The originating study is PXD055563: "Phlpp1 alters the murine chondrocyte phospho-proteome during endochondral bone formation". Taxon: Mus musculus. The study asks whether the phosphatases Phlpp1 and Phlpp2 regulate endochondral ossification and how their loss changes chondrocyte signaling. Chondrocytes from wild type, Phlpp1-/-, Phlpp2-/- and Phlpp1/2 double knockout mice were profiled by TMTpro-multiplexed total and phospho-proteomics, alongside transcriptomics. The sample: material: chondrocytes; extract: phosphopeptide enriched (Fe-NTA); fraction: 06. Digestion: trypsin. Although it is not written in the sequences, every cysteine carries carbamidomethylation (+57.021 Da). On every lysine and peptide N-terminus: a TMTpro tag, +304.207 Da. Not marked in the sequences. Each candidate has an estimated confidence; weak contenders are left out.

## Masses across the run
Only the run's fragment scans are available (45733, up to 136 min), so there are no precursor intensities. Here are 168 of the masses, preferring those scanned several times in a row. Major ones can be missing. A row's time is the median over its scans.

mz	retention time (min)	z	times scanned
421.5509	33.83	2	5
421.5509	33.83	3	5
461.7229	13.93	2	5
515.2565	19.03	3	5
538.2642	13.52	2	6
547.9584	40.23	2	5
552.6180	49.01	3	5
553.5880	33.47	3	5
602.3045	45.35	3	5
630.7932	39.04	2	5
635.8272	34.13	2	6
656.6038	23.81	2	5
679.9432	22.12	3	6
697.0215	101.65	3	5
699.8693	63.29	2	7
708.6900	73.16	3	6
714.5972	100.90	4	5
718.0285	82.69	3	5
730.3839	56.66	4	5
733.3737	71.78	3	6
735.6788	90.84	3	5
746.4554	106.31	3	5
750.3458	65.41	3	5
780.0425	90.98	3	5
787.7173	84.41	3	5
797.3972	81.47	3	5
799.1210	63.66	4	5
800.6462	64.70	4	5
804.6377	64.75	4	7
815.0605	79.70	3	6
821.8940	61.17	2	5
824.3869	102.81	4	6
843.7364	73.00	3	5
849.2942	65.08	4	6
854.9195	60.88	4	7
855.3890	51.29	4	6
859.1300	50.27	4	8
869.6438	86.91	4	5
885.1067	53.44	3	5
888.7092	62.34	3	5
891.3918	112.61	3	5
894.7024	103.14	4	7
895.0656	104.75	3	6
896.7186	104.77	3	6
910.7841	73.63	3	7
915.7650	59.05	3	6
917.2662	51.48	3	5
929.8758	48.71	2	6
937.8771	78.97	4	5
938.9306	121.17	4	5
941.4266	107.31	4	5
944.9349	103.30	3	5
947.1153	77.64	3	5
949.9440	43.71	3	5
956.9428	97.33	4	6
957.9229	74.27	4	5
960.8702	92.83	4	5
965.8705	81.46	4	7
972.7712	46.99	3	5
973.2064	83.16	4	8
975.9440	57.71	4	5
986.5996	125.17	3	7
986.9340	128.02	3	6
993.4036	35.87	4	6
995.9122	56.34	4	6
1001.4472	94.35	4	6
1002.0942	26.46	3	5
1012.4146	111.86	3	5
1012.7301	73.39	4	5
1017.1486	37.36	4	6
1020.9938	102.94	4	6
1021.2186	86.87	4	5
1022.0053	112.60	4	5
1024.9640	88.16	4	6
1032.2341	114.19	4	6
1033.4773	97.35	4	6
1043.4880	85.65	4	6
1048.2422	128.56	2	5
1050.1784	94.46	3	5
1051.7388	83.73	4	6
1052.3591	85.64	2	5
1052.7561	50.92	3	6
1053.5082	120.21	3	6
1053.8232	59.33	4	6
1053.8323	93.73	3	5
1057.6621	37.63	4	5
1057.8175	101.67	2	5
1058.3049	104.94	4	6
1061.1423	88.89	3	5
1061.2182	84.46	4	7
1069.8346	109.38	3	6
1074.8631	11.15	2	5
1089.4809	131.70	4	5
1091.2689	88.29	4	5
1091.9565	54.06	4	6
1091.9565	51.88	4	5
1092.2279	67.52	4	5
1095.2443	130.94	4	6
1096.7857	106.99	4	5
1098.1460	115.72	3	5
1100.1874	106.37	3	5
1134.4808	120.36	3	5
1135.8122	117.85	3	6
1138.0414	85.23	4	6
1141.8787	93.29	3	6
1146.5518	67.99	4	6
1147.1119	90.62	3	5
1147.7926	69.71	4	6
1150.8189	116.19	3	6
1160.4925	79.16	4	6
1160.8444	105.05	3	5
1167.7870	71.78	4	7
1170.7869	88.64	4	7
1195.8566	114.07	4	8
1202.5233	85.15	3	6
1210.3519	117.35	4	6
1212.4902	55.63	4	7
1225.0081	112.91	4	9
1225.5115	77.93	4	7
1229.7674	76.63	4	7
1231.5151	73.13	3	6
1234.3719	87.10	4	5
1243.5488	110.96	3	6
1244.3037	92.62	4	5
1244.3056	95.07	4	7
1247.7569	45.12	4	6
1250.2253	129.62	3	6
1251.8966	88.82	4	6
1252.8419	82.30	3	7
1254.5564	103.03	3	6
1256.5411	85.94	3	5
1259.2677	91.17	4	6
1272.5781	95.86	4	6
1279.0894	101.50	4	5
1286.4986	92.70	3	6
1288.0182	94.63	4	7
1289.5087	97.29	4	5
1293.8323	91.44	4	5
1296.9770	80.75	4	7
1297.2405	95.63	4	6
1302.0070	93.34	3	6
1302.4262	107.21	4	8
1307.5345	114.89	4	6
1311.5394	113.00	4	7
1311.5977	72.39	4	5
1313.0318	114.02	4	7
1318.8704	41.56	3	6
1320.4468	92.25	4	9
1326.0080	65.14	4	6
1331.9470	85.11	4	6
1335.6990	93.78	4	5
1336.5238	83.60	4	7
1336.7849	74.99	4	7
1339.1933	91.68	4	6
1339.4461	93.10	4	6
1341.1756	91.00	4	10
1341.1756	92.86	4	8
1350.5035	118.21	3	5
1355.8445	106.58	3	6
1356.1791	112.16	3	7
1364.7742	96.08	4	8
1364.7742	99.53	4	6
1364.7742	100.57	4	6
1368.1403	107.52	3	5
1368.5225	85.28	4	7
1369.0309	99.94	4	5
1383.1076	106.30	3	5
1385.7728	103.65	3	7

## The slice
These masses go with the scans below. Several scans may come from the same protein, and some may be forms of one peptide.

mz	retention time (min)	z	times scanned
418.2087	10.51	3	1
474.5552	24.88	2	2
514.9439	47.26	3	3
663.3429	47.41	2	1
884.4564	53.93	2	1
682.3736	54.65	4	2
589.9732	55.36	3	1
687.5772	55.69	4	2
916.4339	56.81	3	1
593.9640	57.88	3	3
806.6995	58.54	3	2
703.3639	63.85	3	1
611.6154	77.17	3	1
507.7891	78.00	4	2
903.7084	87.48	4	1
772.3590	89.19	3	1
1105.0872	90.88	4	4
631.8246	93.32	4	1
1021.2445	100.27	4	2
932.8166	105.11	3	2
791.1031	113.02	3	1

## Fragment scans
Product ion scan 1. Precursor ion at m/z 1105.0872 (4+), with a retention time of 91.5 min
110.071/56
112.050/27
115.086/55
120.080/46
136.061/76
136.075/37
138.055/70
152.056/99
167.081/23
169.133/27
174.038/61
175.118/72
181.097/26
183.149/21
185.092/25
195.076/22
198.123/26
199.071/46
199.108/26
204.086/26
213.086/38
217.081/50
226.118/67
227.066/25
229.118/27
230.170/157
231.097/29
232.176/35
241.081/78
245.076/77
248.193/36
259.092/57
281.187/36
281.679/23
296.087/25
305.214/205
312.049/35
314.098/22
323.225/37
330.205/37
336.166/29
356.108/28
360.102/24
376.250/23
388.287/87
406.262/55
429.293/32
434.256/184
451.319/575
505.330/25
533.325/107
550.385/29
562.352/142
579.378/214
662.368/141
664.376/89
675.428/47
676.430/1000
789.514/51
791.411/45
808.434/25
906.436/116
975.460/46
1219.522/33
Suggested sequence: no reliable match

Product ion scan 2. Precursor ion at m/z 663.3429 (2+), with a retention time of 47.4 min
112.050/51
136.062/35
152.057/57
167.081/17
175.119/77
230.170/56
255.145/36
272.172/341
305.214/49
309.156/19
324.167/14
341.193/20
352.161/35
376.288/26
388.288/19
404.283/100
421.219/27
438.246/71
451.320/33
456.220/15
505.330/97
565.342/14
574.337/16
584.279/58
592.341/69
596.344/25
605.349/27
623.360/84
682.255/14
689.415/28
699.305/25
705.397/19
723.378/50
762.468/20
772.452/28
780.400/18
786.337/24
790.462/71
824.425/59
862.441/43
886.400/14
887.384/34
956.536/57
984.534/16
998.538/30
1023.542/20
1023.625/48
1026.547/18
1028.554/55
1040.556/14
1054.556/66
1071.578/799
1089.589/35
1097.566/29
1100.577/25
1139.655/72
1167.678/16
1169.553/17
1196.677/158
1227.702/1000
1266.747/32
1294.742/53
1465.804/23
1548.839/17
Suggested sequence: VTPSTPS(+79.97)PR
Confidence in the match: 0.99
Protein: Runt-related transcription factor 3 (Runx3, Q64131)
Peak annotations:
y2: 272.17
b1: 404.28
b2: 505.33
y1: 175.12
y4-H3PO4: 438.25
b5: 790.46
y8-H3PO4: 824.43
b7-H3PO4: 956.54
y7-H3PO4: 723.38
cleaved tag: 305.21
y2-NH3: 255.15
b5-H2O: 772.45
b4: 689.42
a1: 376.29
a5: 762.47
y3-H3PO4: 341.19

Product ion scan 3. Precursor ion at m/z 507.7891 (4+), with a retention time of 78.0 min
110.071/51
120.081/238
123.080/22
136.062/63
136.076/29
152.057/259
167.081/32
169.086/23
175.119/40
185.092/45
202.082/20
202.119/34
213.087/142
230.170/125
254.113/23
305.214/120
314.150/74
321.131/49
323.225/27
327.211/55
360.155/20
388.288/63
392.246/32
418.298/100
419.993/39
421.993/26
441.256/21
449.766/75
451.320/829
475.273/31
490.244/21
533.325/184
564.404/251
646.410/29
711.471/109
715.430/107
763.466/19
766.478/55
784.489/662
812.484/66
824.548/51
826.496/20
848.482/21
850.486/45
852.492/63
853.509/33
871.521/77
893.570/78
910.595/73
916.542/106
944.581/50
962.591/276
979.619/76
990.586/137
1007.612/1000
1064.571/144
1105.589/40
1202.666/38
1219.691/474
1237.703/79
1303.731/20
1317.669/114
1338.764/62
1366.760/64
Suggested sequence: SKS(+79.97)NPDFLK
Confidence in the match: 0.99
Protein: Myosin phosphatase Rho-interacting protein (Mprip, P97434)
Peak annotations:
b4-H3PO4: 1007.61
y1: 451.32
b6-H3PO4: 1219.69
y2: 564.40
immonium F: 120.08
internal PD: 213.09
cleaved tag: 305.21
b6: 1317.67
y3: 711.47
b3-H3PO4: 893.57
b7-H3PO4: 1366.76
b2: 824.55
internal PD-CO: 185.09
b4: 1105.59
b1: 392.25
y4: 826.50
internal PDF: 360.16

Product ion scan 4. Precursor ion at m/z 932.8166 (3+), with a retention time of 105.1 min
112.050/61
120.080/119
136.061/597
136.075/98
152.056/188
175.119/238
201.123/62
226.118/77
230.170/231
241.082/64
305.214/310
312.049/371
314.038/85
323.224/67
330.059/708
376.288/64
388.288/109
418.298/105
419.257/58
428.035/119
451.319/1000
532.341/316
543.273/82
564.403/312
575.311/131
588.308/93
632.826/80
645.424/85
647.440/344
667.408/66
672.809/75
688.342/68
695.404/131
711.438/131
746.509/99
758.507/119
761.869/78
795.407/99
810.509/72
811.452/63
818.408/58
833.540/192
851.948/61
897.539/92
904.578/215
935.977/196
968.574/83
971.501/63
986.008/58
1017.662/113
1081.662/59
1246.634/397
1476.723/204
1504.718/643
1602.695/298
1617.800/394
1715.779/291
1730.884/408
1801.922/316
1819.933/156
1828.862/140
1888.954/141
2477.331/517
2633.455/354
Suggested sequence: SNS(+79.97)GRELTDEEILASVM(+15.99)IK
Confidence in the match: 0.65
Close rivals: SNSGRELT(+79.97)DEEILASVM(+15.99)IK [0.20]; S(+79.97)NSGRELTDEEILASVM(+15.99)IK [0.15]
Protein: WD repeat-containing protein 44 (Wdr44, Q6NVE8)
Peak annotations for the first candidate:
y1: 451.32
b11-H3PO4: 1504.72
b13-H3PO4: 1730.88
b9-H3PO4: 1246.63
b12-H3PO4: 1617.80
y3-CH4SO: 647.44
b14-H3PO4: 1801.92
y2: 564.40
cleaved tag: 305.21
b11: 1602.70
b12: 1715.78
y6-CH4SO: 904.58
y5-CH4SO: 833.54
b15-H3PO4: 1888.95
b13: 1828.86
b3-H3PO4: 575.31
y3: 711.44
y7-CH4SO: 1017.66
y4-CH4SO: 746.51
y5: 897.54
y6: 968.57
b9(2+): 672.81
y4: 810.51
b10-H3PO4(2+): 688.34
y7: 1081.66

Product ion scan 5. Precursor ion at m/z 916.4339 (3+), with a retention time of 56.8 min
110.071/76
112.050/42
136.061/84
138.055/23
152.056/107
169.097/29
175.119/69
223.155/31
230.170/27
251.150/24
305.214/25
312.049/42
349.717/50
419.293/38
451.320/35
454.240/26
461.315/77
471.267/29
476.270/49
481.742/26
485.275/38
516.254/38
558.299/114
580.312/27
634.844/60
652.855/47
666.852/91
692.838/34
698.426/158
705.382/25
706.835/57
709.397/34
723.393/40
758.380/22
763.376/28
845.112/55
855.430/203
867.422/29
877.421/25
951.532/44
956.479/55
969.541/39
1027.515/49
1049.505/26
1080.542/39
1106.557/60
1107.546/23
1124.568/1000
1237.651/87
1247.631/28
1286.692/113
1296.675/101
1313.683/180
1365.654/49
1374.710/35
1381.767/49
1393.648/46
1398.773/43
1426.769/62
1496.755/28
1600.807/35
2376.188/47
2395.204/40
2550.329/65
Suggested sequence: RPAS(+79.97)PS(+79.97)SPEHLPATPAESPAQR
Confidence in the match: 0.80
Close rivals: RPAS(+79.97)PSS(+79.97)PEHLPATPAESPAQR [0.20]
Protein: Sin3 histone deacetylase corepressor complex component SDS3 (Suds3, Q8BR65)
Peak annotations for the first candidate:
y11: 1124.57
y8: 855.43
b4-H3PO4: 698.43
y5: 558.30
y12: 1237.65
b1: 461.32
immonium H: 110.07
y1: 175.12
y11-H2O: 1106.56
b10-H3PO4(2+): 706.84
y9: 956.48
b4-H3PO4(2+): 349.72
y10: 1027.52
y15: 1600.81
y13: 1374.71
internal HL-CO: 223.16
y4: 471.27
internal PA: 169.10
b11-H3PO4(2+): 763.38
y4-NH3: 454.24
b7-H3PO4: 1049.51
b6-H3PO4(2+): 481.74
cleaved tag: 305.21
internal HL: 251.15
y11-NH3: 1107.55
y7: 758.38

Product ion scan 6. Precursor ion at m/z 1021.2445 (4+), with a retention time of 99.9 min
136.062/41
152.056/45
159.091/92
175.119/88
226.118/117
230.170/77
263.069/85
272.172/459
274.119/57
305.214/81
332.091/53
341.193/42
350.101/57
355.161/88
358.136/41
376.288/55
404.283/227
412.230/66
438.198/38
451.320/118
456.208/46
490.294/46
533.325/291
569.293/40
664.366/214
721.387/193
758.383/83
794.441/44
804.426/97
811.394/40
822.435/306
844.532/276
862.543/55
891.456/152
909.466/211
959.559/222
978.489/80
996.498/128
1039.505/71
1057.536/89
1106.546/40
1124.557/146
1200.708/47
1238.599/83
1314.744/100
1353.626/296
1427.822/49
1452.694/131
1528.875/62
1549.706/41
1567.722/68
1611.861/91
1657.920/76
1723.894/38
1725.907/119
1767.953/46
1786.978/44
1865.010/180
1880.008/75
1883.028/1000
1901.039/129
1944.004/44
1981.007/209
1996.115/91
Suggested sequence: not identified

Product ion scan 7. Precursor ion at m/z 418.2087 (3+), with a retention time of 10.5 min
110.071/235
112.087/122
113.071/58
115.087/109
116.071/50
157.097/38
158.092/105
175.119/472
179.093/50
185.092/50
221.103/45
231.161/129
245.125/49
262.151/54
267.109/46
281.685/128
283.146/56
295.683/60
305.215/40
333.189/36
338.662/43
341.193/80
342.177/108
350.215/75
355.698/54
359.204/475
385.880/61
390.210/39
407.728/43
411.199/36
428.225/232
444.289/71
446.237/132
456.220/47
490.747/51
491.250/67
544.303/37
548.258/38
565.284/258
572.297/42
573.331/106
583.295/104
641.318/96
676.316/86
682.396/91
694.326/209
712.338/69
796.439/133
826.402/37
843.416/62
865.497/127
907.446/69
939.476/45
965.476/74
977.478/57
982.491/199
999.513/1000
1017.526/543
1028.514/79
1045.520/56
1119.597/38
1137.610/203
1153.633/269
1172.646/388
Suggested sequence: REHS(+79.97)PSR
Confidence in the match: 0.99
Protein: Pre-mRNA-splicing factor 38B (Prpf38b, Q80SY5)
Peak annotations:
y3: 359.20
y1: 175.12
y5-H3PO4: 565.28
immonium H: 110.07
y4-H3PO4: 428.23
y6-H3PO4: 694.33
b4-H3PO4: 796.44
b1(2+): 231.16
immonium R-NH3: 112.09
y3-NH3: 342.18
b2-NH3: 573.33
y1-NH3: 158.09
y3-H2O: 341.19
b2(2+): 295.68
y5-H3PO4(2+): 283.15
y2: 262.15
b3-NH3(2+): 355.70
y2-NH3: 245.13
cleaved tag: 305.22

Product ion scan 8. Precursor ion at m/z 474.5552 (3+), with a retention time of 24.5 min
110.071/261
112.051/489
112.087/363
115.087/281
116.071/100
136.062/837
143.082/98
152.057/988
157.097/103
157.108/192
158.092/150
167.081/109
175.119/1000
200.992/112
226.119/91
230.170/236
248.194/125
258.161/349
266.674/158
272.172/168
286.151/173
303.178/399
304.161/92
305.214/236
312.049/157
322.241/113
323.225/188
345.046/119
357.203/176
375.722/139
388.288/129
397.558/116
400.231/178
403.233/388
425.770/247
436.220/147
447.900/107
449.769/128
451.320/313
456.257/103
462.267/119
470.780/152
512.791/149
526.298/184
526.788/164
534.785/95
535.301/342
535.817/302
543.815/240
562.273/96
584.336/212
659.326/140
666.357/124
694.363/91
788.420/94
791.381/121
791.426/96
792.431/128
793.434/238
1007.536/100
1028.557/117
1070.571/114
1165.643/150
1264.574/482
Suggested sequence: unknown

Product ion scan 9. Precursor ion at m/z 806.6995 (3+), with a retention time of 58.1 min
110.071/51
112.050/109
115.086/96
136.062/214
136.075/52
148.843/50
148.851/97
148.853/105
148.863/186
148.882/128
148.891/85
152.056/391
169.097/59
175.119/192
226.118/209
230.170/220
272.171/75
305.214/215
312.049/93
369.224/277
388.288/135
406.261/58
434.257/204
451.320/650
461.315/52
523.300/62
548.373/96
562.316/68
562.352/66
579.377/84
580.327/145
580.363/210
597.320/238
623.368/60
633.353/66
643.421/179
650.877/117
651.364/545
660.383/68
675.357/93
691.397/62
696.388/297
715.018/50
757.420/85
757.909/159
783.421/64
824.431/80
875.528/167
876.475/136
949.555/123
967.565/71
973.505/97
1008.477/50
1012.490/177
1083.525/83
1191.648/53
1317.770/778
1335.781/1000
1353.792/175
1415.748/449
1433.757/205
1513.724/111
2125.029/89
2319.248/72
Suggested sequence: EYVSNDATQS(+79.97)DDEEK
Confidence in the match: 0.85
Close rivals: EYVSNDAT(+79.97)QSDDEEK [0.15]
Protein: WD repeat-containing protein 44 (Wdr44, Q6NVE8)
Peak annotations for the first candidate:
y1: 451.32
b3: 696.39
b2: 597.32
cleaved tag: 305.21
y2: 580.36
b1: 434.26
b6: 1012.49
b7: 1083.53
y4: 824.43
y2-H2O: 562.35
b4: 783.42
y3-H2O: 691.40
a1: 406.26
immonium Y: 136.08
y6-H3PO4: 1008.48

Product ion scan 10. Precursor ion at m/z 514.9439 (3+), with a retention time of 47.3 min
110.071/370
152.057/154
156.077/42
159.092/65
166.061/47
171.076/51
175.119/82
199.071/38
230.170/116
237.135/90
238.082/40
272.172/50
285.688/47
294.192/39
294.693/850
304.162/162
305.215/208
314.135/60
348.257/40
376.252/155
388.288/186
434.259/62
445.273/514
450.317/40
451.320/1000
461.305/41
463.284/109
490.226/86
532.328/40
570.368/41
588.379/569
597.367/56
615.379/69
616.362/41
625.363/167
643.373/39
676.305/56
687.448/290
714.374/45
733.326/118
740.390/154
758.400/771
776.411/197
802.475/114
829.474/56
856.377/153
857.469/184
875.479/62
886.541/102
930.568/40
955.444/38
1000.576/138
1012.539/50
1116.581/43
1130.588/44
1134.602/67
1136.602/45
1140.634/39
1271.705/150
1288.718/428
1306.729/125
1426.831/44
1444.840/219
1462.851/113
Suggested sequence: AS(+79.97)PTDVHK
Confidence in the match: 0.95
Close rivals: ASPT(+79.97)DVHK [0.05]
Protein: Phostensin (Ppp1r18, Q8BQ30)
Peak annotations for the first candidate:
y1: 451.32
y2(2+): 294.69
b5-H3PO4: 758.40
y2: 588.38
b2-H3PO4: 445.27
immonium H: 110.07
y3: 687.45
cleaved tag: 305.22
b6-H3PO4: 857.47
b1: 376.25
b5: 856.38
y6: 1000.58
y4: 802.48
internal VH: 237.14
internal PTD: 314.14
y2-H2O: 570.37
a1: 348.26
b4-H3PO4: 643.37
b6: 955.44

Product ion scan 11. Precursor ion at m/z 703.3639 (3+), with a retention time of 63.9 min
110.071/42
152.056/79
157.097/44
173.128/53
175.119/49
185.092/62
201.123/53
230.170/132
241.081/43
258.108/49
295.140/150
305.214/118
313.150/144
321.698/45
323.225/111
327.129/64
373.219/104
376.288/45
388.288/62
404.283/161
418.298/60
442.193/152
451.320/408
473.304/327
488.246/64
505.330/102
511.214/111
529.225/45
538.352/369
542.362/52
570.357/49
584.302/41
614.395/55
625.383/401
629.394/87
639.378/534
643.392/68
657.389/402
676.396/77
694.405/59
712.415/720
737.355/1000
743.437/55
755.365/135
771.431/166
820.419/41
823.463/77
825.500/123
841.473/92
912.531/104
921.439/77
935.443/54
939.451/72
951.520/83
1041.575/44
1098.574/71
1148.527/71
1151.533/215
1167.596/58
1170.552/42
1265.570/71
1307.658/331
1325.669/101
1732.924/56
Suggested sequence: VS(+79.97)PSPSQESLSSSK
Confidence in the match: 0.98
Protein: WD repeat-containing protein 44 (Wdr44, Q6NVE8)
Peak annotations:
b4-H2O: 737.36
y4: 712.42
y1: 451.32
b4-H3PO4: 657.39
y3: 625.38
y2: 538.35
b2-H3PO4: 473.30
b1: 404.28
internal PSQE: 442.19
internal PSQ-H2O: 295.14
internal PSQ: 313.15
b4: 755.37
y5: 825.50
cleaved tag: 305.21
y6: 912.53
b6-H3PO4: 841.47
b6-H2O: 921.44
b6: 939.45
b8-H3PO4: 1098.57
b9-H2O: 1265.57
internal PS: 185.09
y4-H2O: 694.41
internal SL: 201.12
internal SL-CO: 173.13
internal QE: 258.11
b3-H3PO4: 570.36
internal PSQES: 529.23
a1: 376.29
internal PS-CO: 157.10
y7: 1041.58

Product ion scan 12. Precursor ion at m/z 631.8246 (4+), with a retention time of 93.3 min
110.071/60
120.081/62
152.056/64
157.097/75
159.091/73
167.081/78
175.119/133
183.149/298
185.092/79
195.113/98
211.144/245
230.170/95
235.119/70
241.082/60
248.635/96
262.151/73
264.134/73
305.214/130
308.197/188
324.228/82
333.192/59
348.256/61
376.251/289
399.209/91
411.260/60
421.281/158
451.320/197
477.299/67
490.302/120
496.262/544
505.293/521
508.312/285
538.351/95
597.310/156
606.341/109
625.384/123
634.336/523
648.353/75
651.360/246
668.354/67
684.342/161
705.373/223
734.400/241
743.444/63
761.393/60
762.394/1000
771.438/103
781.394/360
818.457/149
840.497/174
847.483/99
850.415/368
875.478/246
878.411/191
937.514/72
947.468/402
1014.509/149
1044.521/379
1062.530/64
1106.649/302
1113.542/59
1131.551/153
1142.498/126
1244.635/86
Suggested sequence: AEEQLPPLLSPPS(+79.97)PSTPHSR
Confidence in the match: 0.99
Protein: Myosin phosphatase Rho-interacting protein (Mprip, P97434)
Peak annotations:
b4: 762.39
y4: 496.26
b3: 634.34
b2: 505.29
y9-H3PO4: 947.47
y10-H3PO4: 1044.52
y8-H3PO4: 850.42
y7: 781.39
internal LP-CO: 183.15
b1: 376.25
internal PPLLS: 508.31
b5: 875.48
internal LP: 211.14
a4: 734.40
internal LPP: 308.20
y6: 684.34
internal LPPL: 421.28
y5: 597.31
y11-H3PO4: 1131.55
y1: 175.12
cleaved tag: 305.21
y10: 1142.50
a3: 606.34
a5: 847.48
internal PP: 195.11
y4(2+): 248.64
y3: 399.21
y12-H3PO4: 1244.64
internal PLL: 324.23
internal SP: 185.09
internal SP-H2O: 167.08
internal SP-CO: 157.10
y2: 262.15
internal PH: 235.12
a2: 477.30
a1: 348.26
immonium H: 110.07
internal PLLS: 411.26

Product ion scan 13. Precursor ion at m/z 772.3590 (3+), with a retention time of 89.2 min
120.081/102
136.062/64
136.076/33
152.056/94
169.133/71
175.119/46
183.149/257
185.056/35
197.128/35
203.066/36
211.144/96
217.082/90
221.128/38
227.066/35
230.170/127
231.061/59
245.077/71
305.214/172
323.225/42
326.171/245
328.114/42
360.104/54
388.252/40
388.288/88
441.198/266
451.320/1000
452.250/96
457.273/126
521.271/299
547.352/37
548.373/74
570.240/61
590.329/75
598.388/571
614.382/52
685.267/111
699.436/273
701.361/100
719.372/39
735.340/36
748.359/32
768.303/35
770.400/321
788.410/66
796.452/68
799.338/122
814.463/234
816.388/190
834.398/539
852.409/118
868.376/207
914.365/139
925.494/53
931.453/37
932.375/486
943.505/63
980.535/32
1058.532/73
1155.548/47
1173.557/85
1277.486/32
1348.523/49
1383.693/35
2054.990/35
Suggested sequence: M(+15.99)S(+79.97)PTDPLDDEDTFK
Confidence in the match: 0.99
Protein: Double-strand break repair protein MRE11 (Mre11, Q61216)
Peak annotations:
y1: 451.32
y2: 598.39
b5-H3PO4: 834.40
b5: 932.38
b2-H3PO4: 521.27
y3: 699.44
internal DPLD: 441.20
internal PL-CO: 183.15
internal DPL: 326.17
y4: 814.46
b5-CH4SO: 868.38
cleaved tag: 305.21
b5-H2O: 914.37
b4-H2O: 799.34
internal PLDDED: 685.27
immonium F: 120.08
b1: 452.25
internal PL: 211.14
internal TD: 217.08
y7: 1173.56
y6: 1058.53
internal DE: 245.08
y4-H2O: 796.45
y5: 943.51
internal PLDDE: 570.24
internal DD: 231.06
internal DDE: 360.10
y5-H2O: 925.49
y7-H2O: 1155.55
b4-H3PO4: 719.37
b6-H3PO4: 931.45
internal DD-CO: 203.07
internal DE-H2O: 227.07
y9: 1383.69

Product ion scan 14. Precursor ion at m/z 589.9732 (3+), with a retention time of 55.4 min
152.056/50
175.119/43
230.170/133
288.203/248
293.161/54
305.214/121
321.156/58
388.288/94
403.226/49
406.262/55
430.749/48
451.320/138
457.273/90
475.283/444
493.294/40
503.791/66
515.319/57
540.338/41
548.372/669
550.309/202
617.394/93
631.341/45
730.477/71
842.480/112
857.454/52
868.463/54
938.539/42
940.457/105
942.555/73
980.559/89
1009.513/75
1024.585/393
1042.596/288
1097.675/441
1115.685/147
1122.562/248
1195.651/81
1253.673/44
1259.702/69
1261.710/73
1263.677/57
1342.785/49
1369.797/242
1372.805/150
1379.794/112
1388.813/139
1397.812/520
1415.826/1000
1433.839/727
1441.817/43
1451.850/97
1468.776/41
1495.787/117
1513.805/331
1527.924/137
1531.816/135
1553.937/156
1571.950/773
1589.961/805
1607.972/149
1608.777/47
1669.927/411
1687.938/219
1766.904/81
Suggested sequence: TS(+79.97)PNRLS(+79.97)PK
Confidence in the match: 0.99
Protein: Zinc phosphodiesterase ELAC protein 2 (Elac2, Q80Y81)
Peak annotations:
y2: 548.37
b2-H3PO4: 475.28
y7-H3PO4: 1097.68
b7-H3PO4: 1122.56
y1: 451.32
cleaved tag: 305.21
b5-H3PO4: 842.48
b5: 940.46
y3-H3PO4: 617.39
y7: 1195.65
y4-H3PO4: 730.48
b1: 406.26

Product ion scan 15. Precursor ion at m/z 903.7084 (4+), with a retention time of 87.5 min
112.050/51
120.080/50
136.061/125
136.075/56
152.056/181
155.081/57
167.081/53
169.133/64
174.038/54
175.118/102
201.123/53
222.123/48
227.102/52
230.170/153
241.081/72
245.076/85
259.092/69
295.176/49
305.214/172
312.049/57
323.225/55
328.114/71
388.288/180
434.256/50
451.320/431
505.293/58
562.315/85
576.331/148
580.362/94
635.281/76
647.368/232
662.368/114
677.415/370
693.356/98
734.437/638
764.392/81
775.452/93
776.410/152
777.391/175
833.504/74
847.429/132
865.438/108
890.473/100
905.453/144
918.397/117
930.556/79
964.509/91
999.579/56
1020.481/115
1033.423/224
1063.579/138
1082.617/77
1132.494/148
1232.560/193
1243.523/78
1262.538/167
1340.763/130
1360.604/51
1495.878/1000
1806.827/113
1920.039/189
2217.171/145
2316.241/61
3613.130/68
Suggested sequence: GEAMATVVKPEES(+79.97)PAEVTS(+79.97)PVGPEK
Confidence in the match: 0.95
Protein: SR-related and CTD-associated factor 4 (Scaf4, Q7TSH6)
Peak annotations:
b9: 1495.88
y4: 734.44
y1: 451.32
y3: 677.42
b13-H3PO4: 1920.04
cleaved tag: 305.21
b16-H3PO4: 2217.17
b8: 1063.58
b6-H2O: 847.43
b6: 865.44
b4: 693.36
y2: 580.36
b7: 964.51
b3: 562.32
b5: 764.39
y6: 930.56
y5: 833.50
internal EE-H2O: 241.08
internal EE: 259.09
b17-H3PO4: 2316.24
internal GP: 155.08
y7-H3PO4: 999.58
internal TV: 201.12
internal PE: 227.10

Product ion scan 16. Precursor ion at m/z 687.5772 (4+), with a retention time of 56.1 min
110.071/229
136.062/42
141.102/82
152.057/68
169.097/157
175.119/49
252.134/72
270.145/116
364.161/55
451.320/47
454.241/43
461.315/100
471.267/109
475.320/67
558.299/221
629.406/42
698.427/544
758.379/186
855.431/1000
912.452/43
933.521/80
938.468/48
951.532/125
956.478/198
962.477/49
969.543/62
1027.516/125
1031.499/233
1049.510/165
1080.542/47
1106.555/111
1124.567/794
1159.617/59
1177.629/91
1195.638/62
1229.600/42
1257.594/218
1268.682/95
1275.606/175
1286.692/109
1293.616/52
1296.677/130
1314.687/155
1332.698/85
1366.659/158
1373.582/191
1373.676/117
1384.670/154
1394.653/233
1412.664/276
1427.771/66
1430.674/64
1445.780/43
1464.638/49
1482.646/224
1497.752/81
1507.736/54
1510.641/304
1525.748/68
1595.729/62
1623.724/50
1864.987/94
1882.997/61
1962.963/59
Suggested sequence: RPAS(+79.97)PSS(+79.97)PEHLPATPAESPAQR
Confidence in the match: 0.55
Close rivals: RPAS(+79.97)PS(+79.97)SPEHLPATPAESPAQR [0.40]
Protein: Sin3 histone deacetylase corepressor complex component SDS3 (Suds3, Q8BR65)
Peak annotations for the first candidate:
y8: 855.43
y11: 1124.57
b4-H3PO4: 698.43
b10: 1510.64
b10-H3PO4: 1412.66
immonium H: 110.07
a10: 1482.65
y5: 558.30
y9: 956.48
b9: 1373.58
y7: 758.38
b9-H3PO4: 1275.61
b7-H3PO4: 1049.51
internal PA: 169.10
y10: 1027.52
internal PAT: 270.15
y11-H2O: 1106.56
y4: 471.27
b1: 461.32
internal PA-CO: 141.10
internal PAT-H2O: 252.13
b11-H3PO4: 1525.75
a11: 1595.73
b16-H3PO4: 1962.96
internal PEH: 364.16
b11: 1623.72
y1: 175.12
b6-H2O: 962.48
y9-H2O: 938.47
y4-NH3: 454.24
b3: 629.41

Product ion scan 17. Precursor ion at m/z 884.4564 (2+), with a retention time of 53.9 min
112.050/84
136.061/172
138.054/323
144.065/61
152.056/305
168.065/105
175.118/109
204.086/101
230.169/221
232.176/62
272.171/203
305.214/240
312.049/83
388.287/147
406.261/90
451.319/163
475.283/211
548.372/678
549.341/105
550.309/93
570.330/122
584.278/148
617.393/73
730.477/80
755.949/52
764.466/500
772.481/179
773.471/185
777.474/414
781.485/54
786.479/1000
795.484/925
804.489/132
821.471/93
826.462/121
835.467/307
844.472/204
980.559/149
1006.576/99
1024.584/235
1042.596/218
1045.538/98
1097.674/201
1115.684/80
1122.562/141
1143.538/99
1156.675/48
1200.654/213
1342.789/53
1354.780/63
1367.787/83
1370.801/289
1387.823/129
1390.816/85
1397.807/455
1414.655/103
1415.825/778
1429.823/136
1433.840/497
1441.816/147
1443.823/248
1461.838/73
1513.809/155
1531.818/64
The same neutral mass as scan 14, at another charge. The peaks in common include scan 14's b1, y1 and y2.
Suggested sequence: TS(+79.97)PNRLS(+79.97)PK
Confidence in the match: 0.99
Protein: Zinc phosphodiesterase ELAC protein 2 (Elac2, Q80Y81)
Peak annotations:
y2: 548.37
precursor-H3PO4(2+): 835.47
cleaved tag: 305.21
b2-H3PO4: 475.28
y7-H3PO4: 1097.67
y1: 451.32
b7-H3PO4: 1122.56
y7-H3PO4(2+): 549.34
b1: 406.26
y4-H3PO4: 730.48
y3-H3PO4: 617.39

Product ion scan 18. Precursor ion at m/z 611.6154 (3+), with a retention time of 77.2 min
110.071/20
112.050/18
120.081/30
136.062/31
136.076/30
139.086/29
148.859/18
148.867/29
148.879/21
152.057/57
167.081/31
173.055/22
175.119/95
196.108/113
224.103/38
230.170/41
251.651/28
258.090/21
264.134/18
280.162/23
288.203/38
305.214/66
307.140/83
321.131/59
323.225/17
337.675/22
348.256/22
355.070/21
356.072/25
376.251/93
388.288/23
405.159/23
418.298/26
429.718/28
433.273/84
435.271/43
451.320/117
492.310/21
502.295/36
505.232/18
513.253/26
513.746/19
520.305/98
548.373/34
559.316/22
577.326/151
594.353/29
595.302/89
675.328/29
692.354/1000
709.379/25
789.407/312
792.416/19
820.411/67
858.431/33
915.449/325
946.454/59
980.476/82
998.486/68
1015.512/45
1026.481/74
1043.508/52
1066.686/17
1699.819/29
Suggested sequence: AGSGDQGS(+79.97)PPCFLR
Confidence in the match: 0.99
Protein: Obscurin-like protein 1 (Obsl1, D3YYU8)
Peak annotations:
b5: 692.35
y8-H3PO4: 915.45
y6: 789.41
b4: 577.33
b3: 520.31
y1: 175.12
b1: 376.25
y4: 595.30
b2: 433.27
b6: 820.41
cleaved tag: 305.21
b8-H3PO4: 946.45
b9-H3PO4: 1043.51
y3: 435.27
y2: 288.20
b3-H2O: 502.30
y7-H3PO4: 858.43
immonium F: 120.08
y5-NH3: 675.33
y7-H3PO4(2+): 429.72
internal PCF: 405.16
internal GD: 173.06
b4-H2O: 559.32
a1: 348.26
internal PC: 258.09
a3: 492.31
a6: 792.42

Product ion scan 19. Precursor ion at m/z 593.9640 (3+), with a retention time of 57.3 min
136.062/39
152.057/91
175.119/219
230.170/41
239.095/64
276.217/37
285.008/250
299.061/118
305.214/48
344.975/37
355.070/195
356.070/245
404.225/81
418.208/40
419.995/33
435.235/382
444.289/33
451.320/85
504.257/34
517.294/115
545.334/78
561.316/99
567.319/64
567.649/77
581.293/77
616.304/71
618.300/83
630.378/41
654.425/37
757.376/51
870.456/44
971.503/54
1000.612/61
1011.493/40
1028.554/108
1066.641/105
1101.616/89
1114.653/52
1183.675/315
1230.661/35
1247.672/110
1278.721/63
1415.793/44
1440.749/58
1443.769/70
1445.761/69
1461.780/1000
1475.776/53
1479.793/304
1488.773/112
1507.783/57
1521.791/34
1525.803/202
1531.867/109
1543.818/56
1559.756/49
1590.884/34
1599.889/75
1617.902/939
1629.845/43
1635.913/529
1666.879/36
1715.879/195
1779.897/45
Suggested sequence: M(+15.99)EITIRNS(+79.97)PYR
Confidence in the match: 0.98
Protein: Cyclin-dependent kinase 11B (Cdk11b, P24788)
Peak annotations:
y3: 435.24
y1: 175.12
b2-CH4SO: 517.29
b8-H3PO4: 1247.67
precursor-H3PO4(3+): 561.32
y9-H3PO4: 1101.62
y5-H3PO4: 618.30
b2: 581.29
b6-CH4SO: 1000.61
b10-H3PO4: 1507.78
b7-CH4SO: 1114.65
cleaved tag: 305.21
b3-CH4SO: 630.38
y3-NH3: 418.21
y10-H3PO4: 1230.66
y4-H3PO4: 504.26

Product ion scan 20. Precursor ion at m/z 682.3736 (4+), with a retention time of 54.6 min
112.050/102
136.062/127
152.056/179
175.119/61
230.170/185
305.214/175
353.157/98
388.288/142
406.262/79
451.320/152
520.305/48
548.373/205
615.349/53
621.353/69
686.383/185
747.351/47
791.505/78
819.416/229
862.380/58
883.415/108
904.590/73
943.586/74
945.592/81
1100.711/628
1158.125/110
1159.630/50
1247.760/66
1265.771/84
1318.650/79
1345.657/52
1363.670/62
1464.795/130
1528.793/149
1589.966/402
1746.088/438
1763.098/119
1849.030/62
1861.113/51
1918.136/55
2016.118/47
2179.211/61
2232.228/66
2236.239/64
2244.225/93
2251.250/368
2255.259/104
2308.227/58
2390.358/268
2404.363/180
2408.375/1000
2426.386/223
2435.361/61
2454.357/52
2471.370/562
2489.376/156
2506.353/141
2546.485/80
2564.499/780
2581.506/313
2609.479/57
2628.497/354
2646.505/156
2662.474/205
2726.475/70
Suggested sequence: TNTM(+15.99)N(+0.98)GS(+79.97)KSPVISRPK
Confidence in the match: 0.80
Protein: Protein enabled homolog (Enah, Q03173), if the peptide is right
Peak annotations:
y7: 1100.71
y11-H3PO4: 1746.09
b5-CH4SO: 819.42
y2: 548.37
cleaved tag: 305.21
y1: 451.32
b9-H3PO4: 1528.79
b5: 883.42
b1: 406.26
y4: 791.51
y5: 904.59
precursor: 2726.48
b3: 621.35
y12-H3PO4: 1861.11
b2: 520.31

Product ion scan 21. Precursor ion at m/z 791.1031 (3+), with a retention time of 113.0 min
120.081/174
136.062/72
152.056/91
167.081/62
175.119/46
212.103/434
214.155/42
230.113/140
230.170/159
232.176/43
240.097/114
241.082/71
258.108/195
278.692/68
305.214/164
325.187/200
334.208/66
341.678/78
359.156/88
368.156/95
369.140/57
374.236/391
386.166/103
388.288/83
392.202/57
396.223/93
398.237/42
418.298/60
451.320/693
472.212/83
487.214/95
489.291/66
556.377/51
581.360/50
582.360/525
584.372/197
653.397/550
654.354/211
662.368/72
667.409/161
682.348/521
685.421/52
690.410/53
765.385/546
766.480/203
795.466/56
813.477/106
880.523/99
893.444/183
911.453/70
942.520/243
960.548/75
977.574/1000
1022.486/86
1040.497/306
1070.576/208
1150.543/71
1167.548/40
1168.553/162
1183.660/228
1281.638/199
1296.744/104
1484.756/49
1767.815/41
Suggested sequence: S(+79.97)PLTQEQLIPNLAMK
Confidence in the match: 0.99
Protein: E3 ubiquitin-protein ligase CHIP (Stub1, Q9WUD1)
Peak annotations:
y6: 977.57
y1: 451.32
y3: 653.40
b4-H2O: 765.39
y2: 582.36
b3: 682.35
internal PN: 212.10
b6: 1040.50
b6-H3PO4: 942.52
b8-H3PO4: 1183.66
a3: 654.35
b7-H3PO4: 1070.58
y4: 766.48
internal IPN: 325.19
b8: 1281.64
b3-H3PO4: 584.37
internal QE: 258.11
b5-H2O: 893.44
cleaved tag: 305.21
b7: 1168.55
internal TQ: 230.11
internal QE-H2O: 240.10
b5-H3PO4: 813.48
b9-H3PO4: 1296.74
internal QEQ: 386.17
y5: 880.52
internal QEQ-H2O: 368.16
internal TQEQ: 487.21
internal PNLA: 396.22
internal TQE: 359.16
b6-H2O: 1022.49
b1: 472.21
y6-NH3: 960.55
b7-H2O: 1150.54
b5: 911.45
y6(2+): 489.29
b4-H3PO4: 685.42

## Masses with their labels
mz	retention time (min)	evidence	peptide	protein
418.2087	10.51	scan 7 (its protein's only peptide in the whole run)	REHS(+79.97)PSR	Prpf38b (rests on one peptide)
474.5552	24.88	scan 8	not assigned	-
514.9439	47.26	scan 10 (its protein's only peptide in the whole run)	AS(+79.97)PTDVHK (site uncertain)	Ppp1r18 (rests on one peptide)
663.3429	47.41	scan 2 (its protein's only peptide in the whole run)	VTPSTPS(+79.97)PR	Runx3 (rests on one peptide)
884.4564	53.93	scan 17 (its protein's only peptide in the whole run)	TS(+79.97)PNRLS(+79.97)PK	Elac2 (rests on one peptide)
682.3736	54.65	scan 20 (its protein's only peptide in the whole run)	TNTM(+15.99)N(+0.98)GS(+79.97)KSPVISRPK (uncertain)	Enah, if the peptide is right (rests on one peptide)
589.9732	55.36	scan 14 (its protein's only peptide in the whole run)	TS(+79.97)PNRLS(+79.97)PK	Elac2 (rests on one peptide)
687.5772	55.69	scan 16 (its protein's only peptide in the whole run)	RPAS(+79.97)PSS(+79.97)PEHLPATPAESPAQR (site uncertain)	Suds3 (rests on one peptide)
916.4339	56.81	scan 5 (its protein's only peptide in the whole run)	RPAS(+79.97)PS(+79.97)SPEHLPATPAESPAQR (site uncertain)	Suds3 (rests on one peptide)
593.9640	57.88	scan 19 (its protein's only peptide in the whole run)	M(+15.99)EITIRNS(+79.97)PYR	Cdk11b (rests on one peptide)
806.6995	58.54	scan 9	EYVSNDATQS(+79.97)DDEEK (site uncertain)	Wdr44
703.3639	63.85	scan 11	VS(+79.97)PSPSQESLSSSK	Wdr44
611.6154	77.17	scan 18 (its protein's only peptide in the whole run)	AGSGDQGS(+79.97)PPCFLR	Obsl1 (rests on one peptide)
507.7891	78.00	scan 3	SKS(+79.97)NPDFLK	Mprip
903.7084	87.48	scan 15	GEAMATVVKPEES(+79.97)PAEVTS(+79.97)PVGPEK	Scaf4
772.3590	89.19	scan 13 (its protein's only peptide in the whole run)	M(+15.99)S(+79.97)PTDPLDDEDTFK	Mre11 (rests on one peptide)
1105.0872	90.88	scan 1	not assigned	-
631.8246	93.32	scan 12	AEEQLPPLLSPPS(+79.97)PSTPHSR	Mprip
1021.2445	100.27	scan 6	not assigned	-
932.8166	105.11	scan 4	SNS(+79.97)GRELTDEEILASVM(+15.99)IK (site uncertain)	Wdr44
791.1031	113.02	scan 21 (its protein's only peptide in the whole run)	S(+79.97)PLTQEQLIPNLAMK	Stub1 (rests on one peptide)

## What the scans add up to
- Scans 3 and 12: 2 peptides of Myosin phosphatase Rho-interacting protein (Mprip, P97434). These scans cover residues 280-299 and 990-998 of its 1024 residues.
- Scans 4, 9 and 11: 3 peptides of WD repeat-containing protein 44 (Wdr44, Q6NVE8). These scans cover residues 344-362, 396-410 and 562-575 of its 915 residues.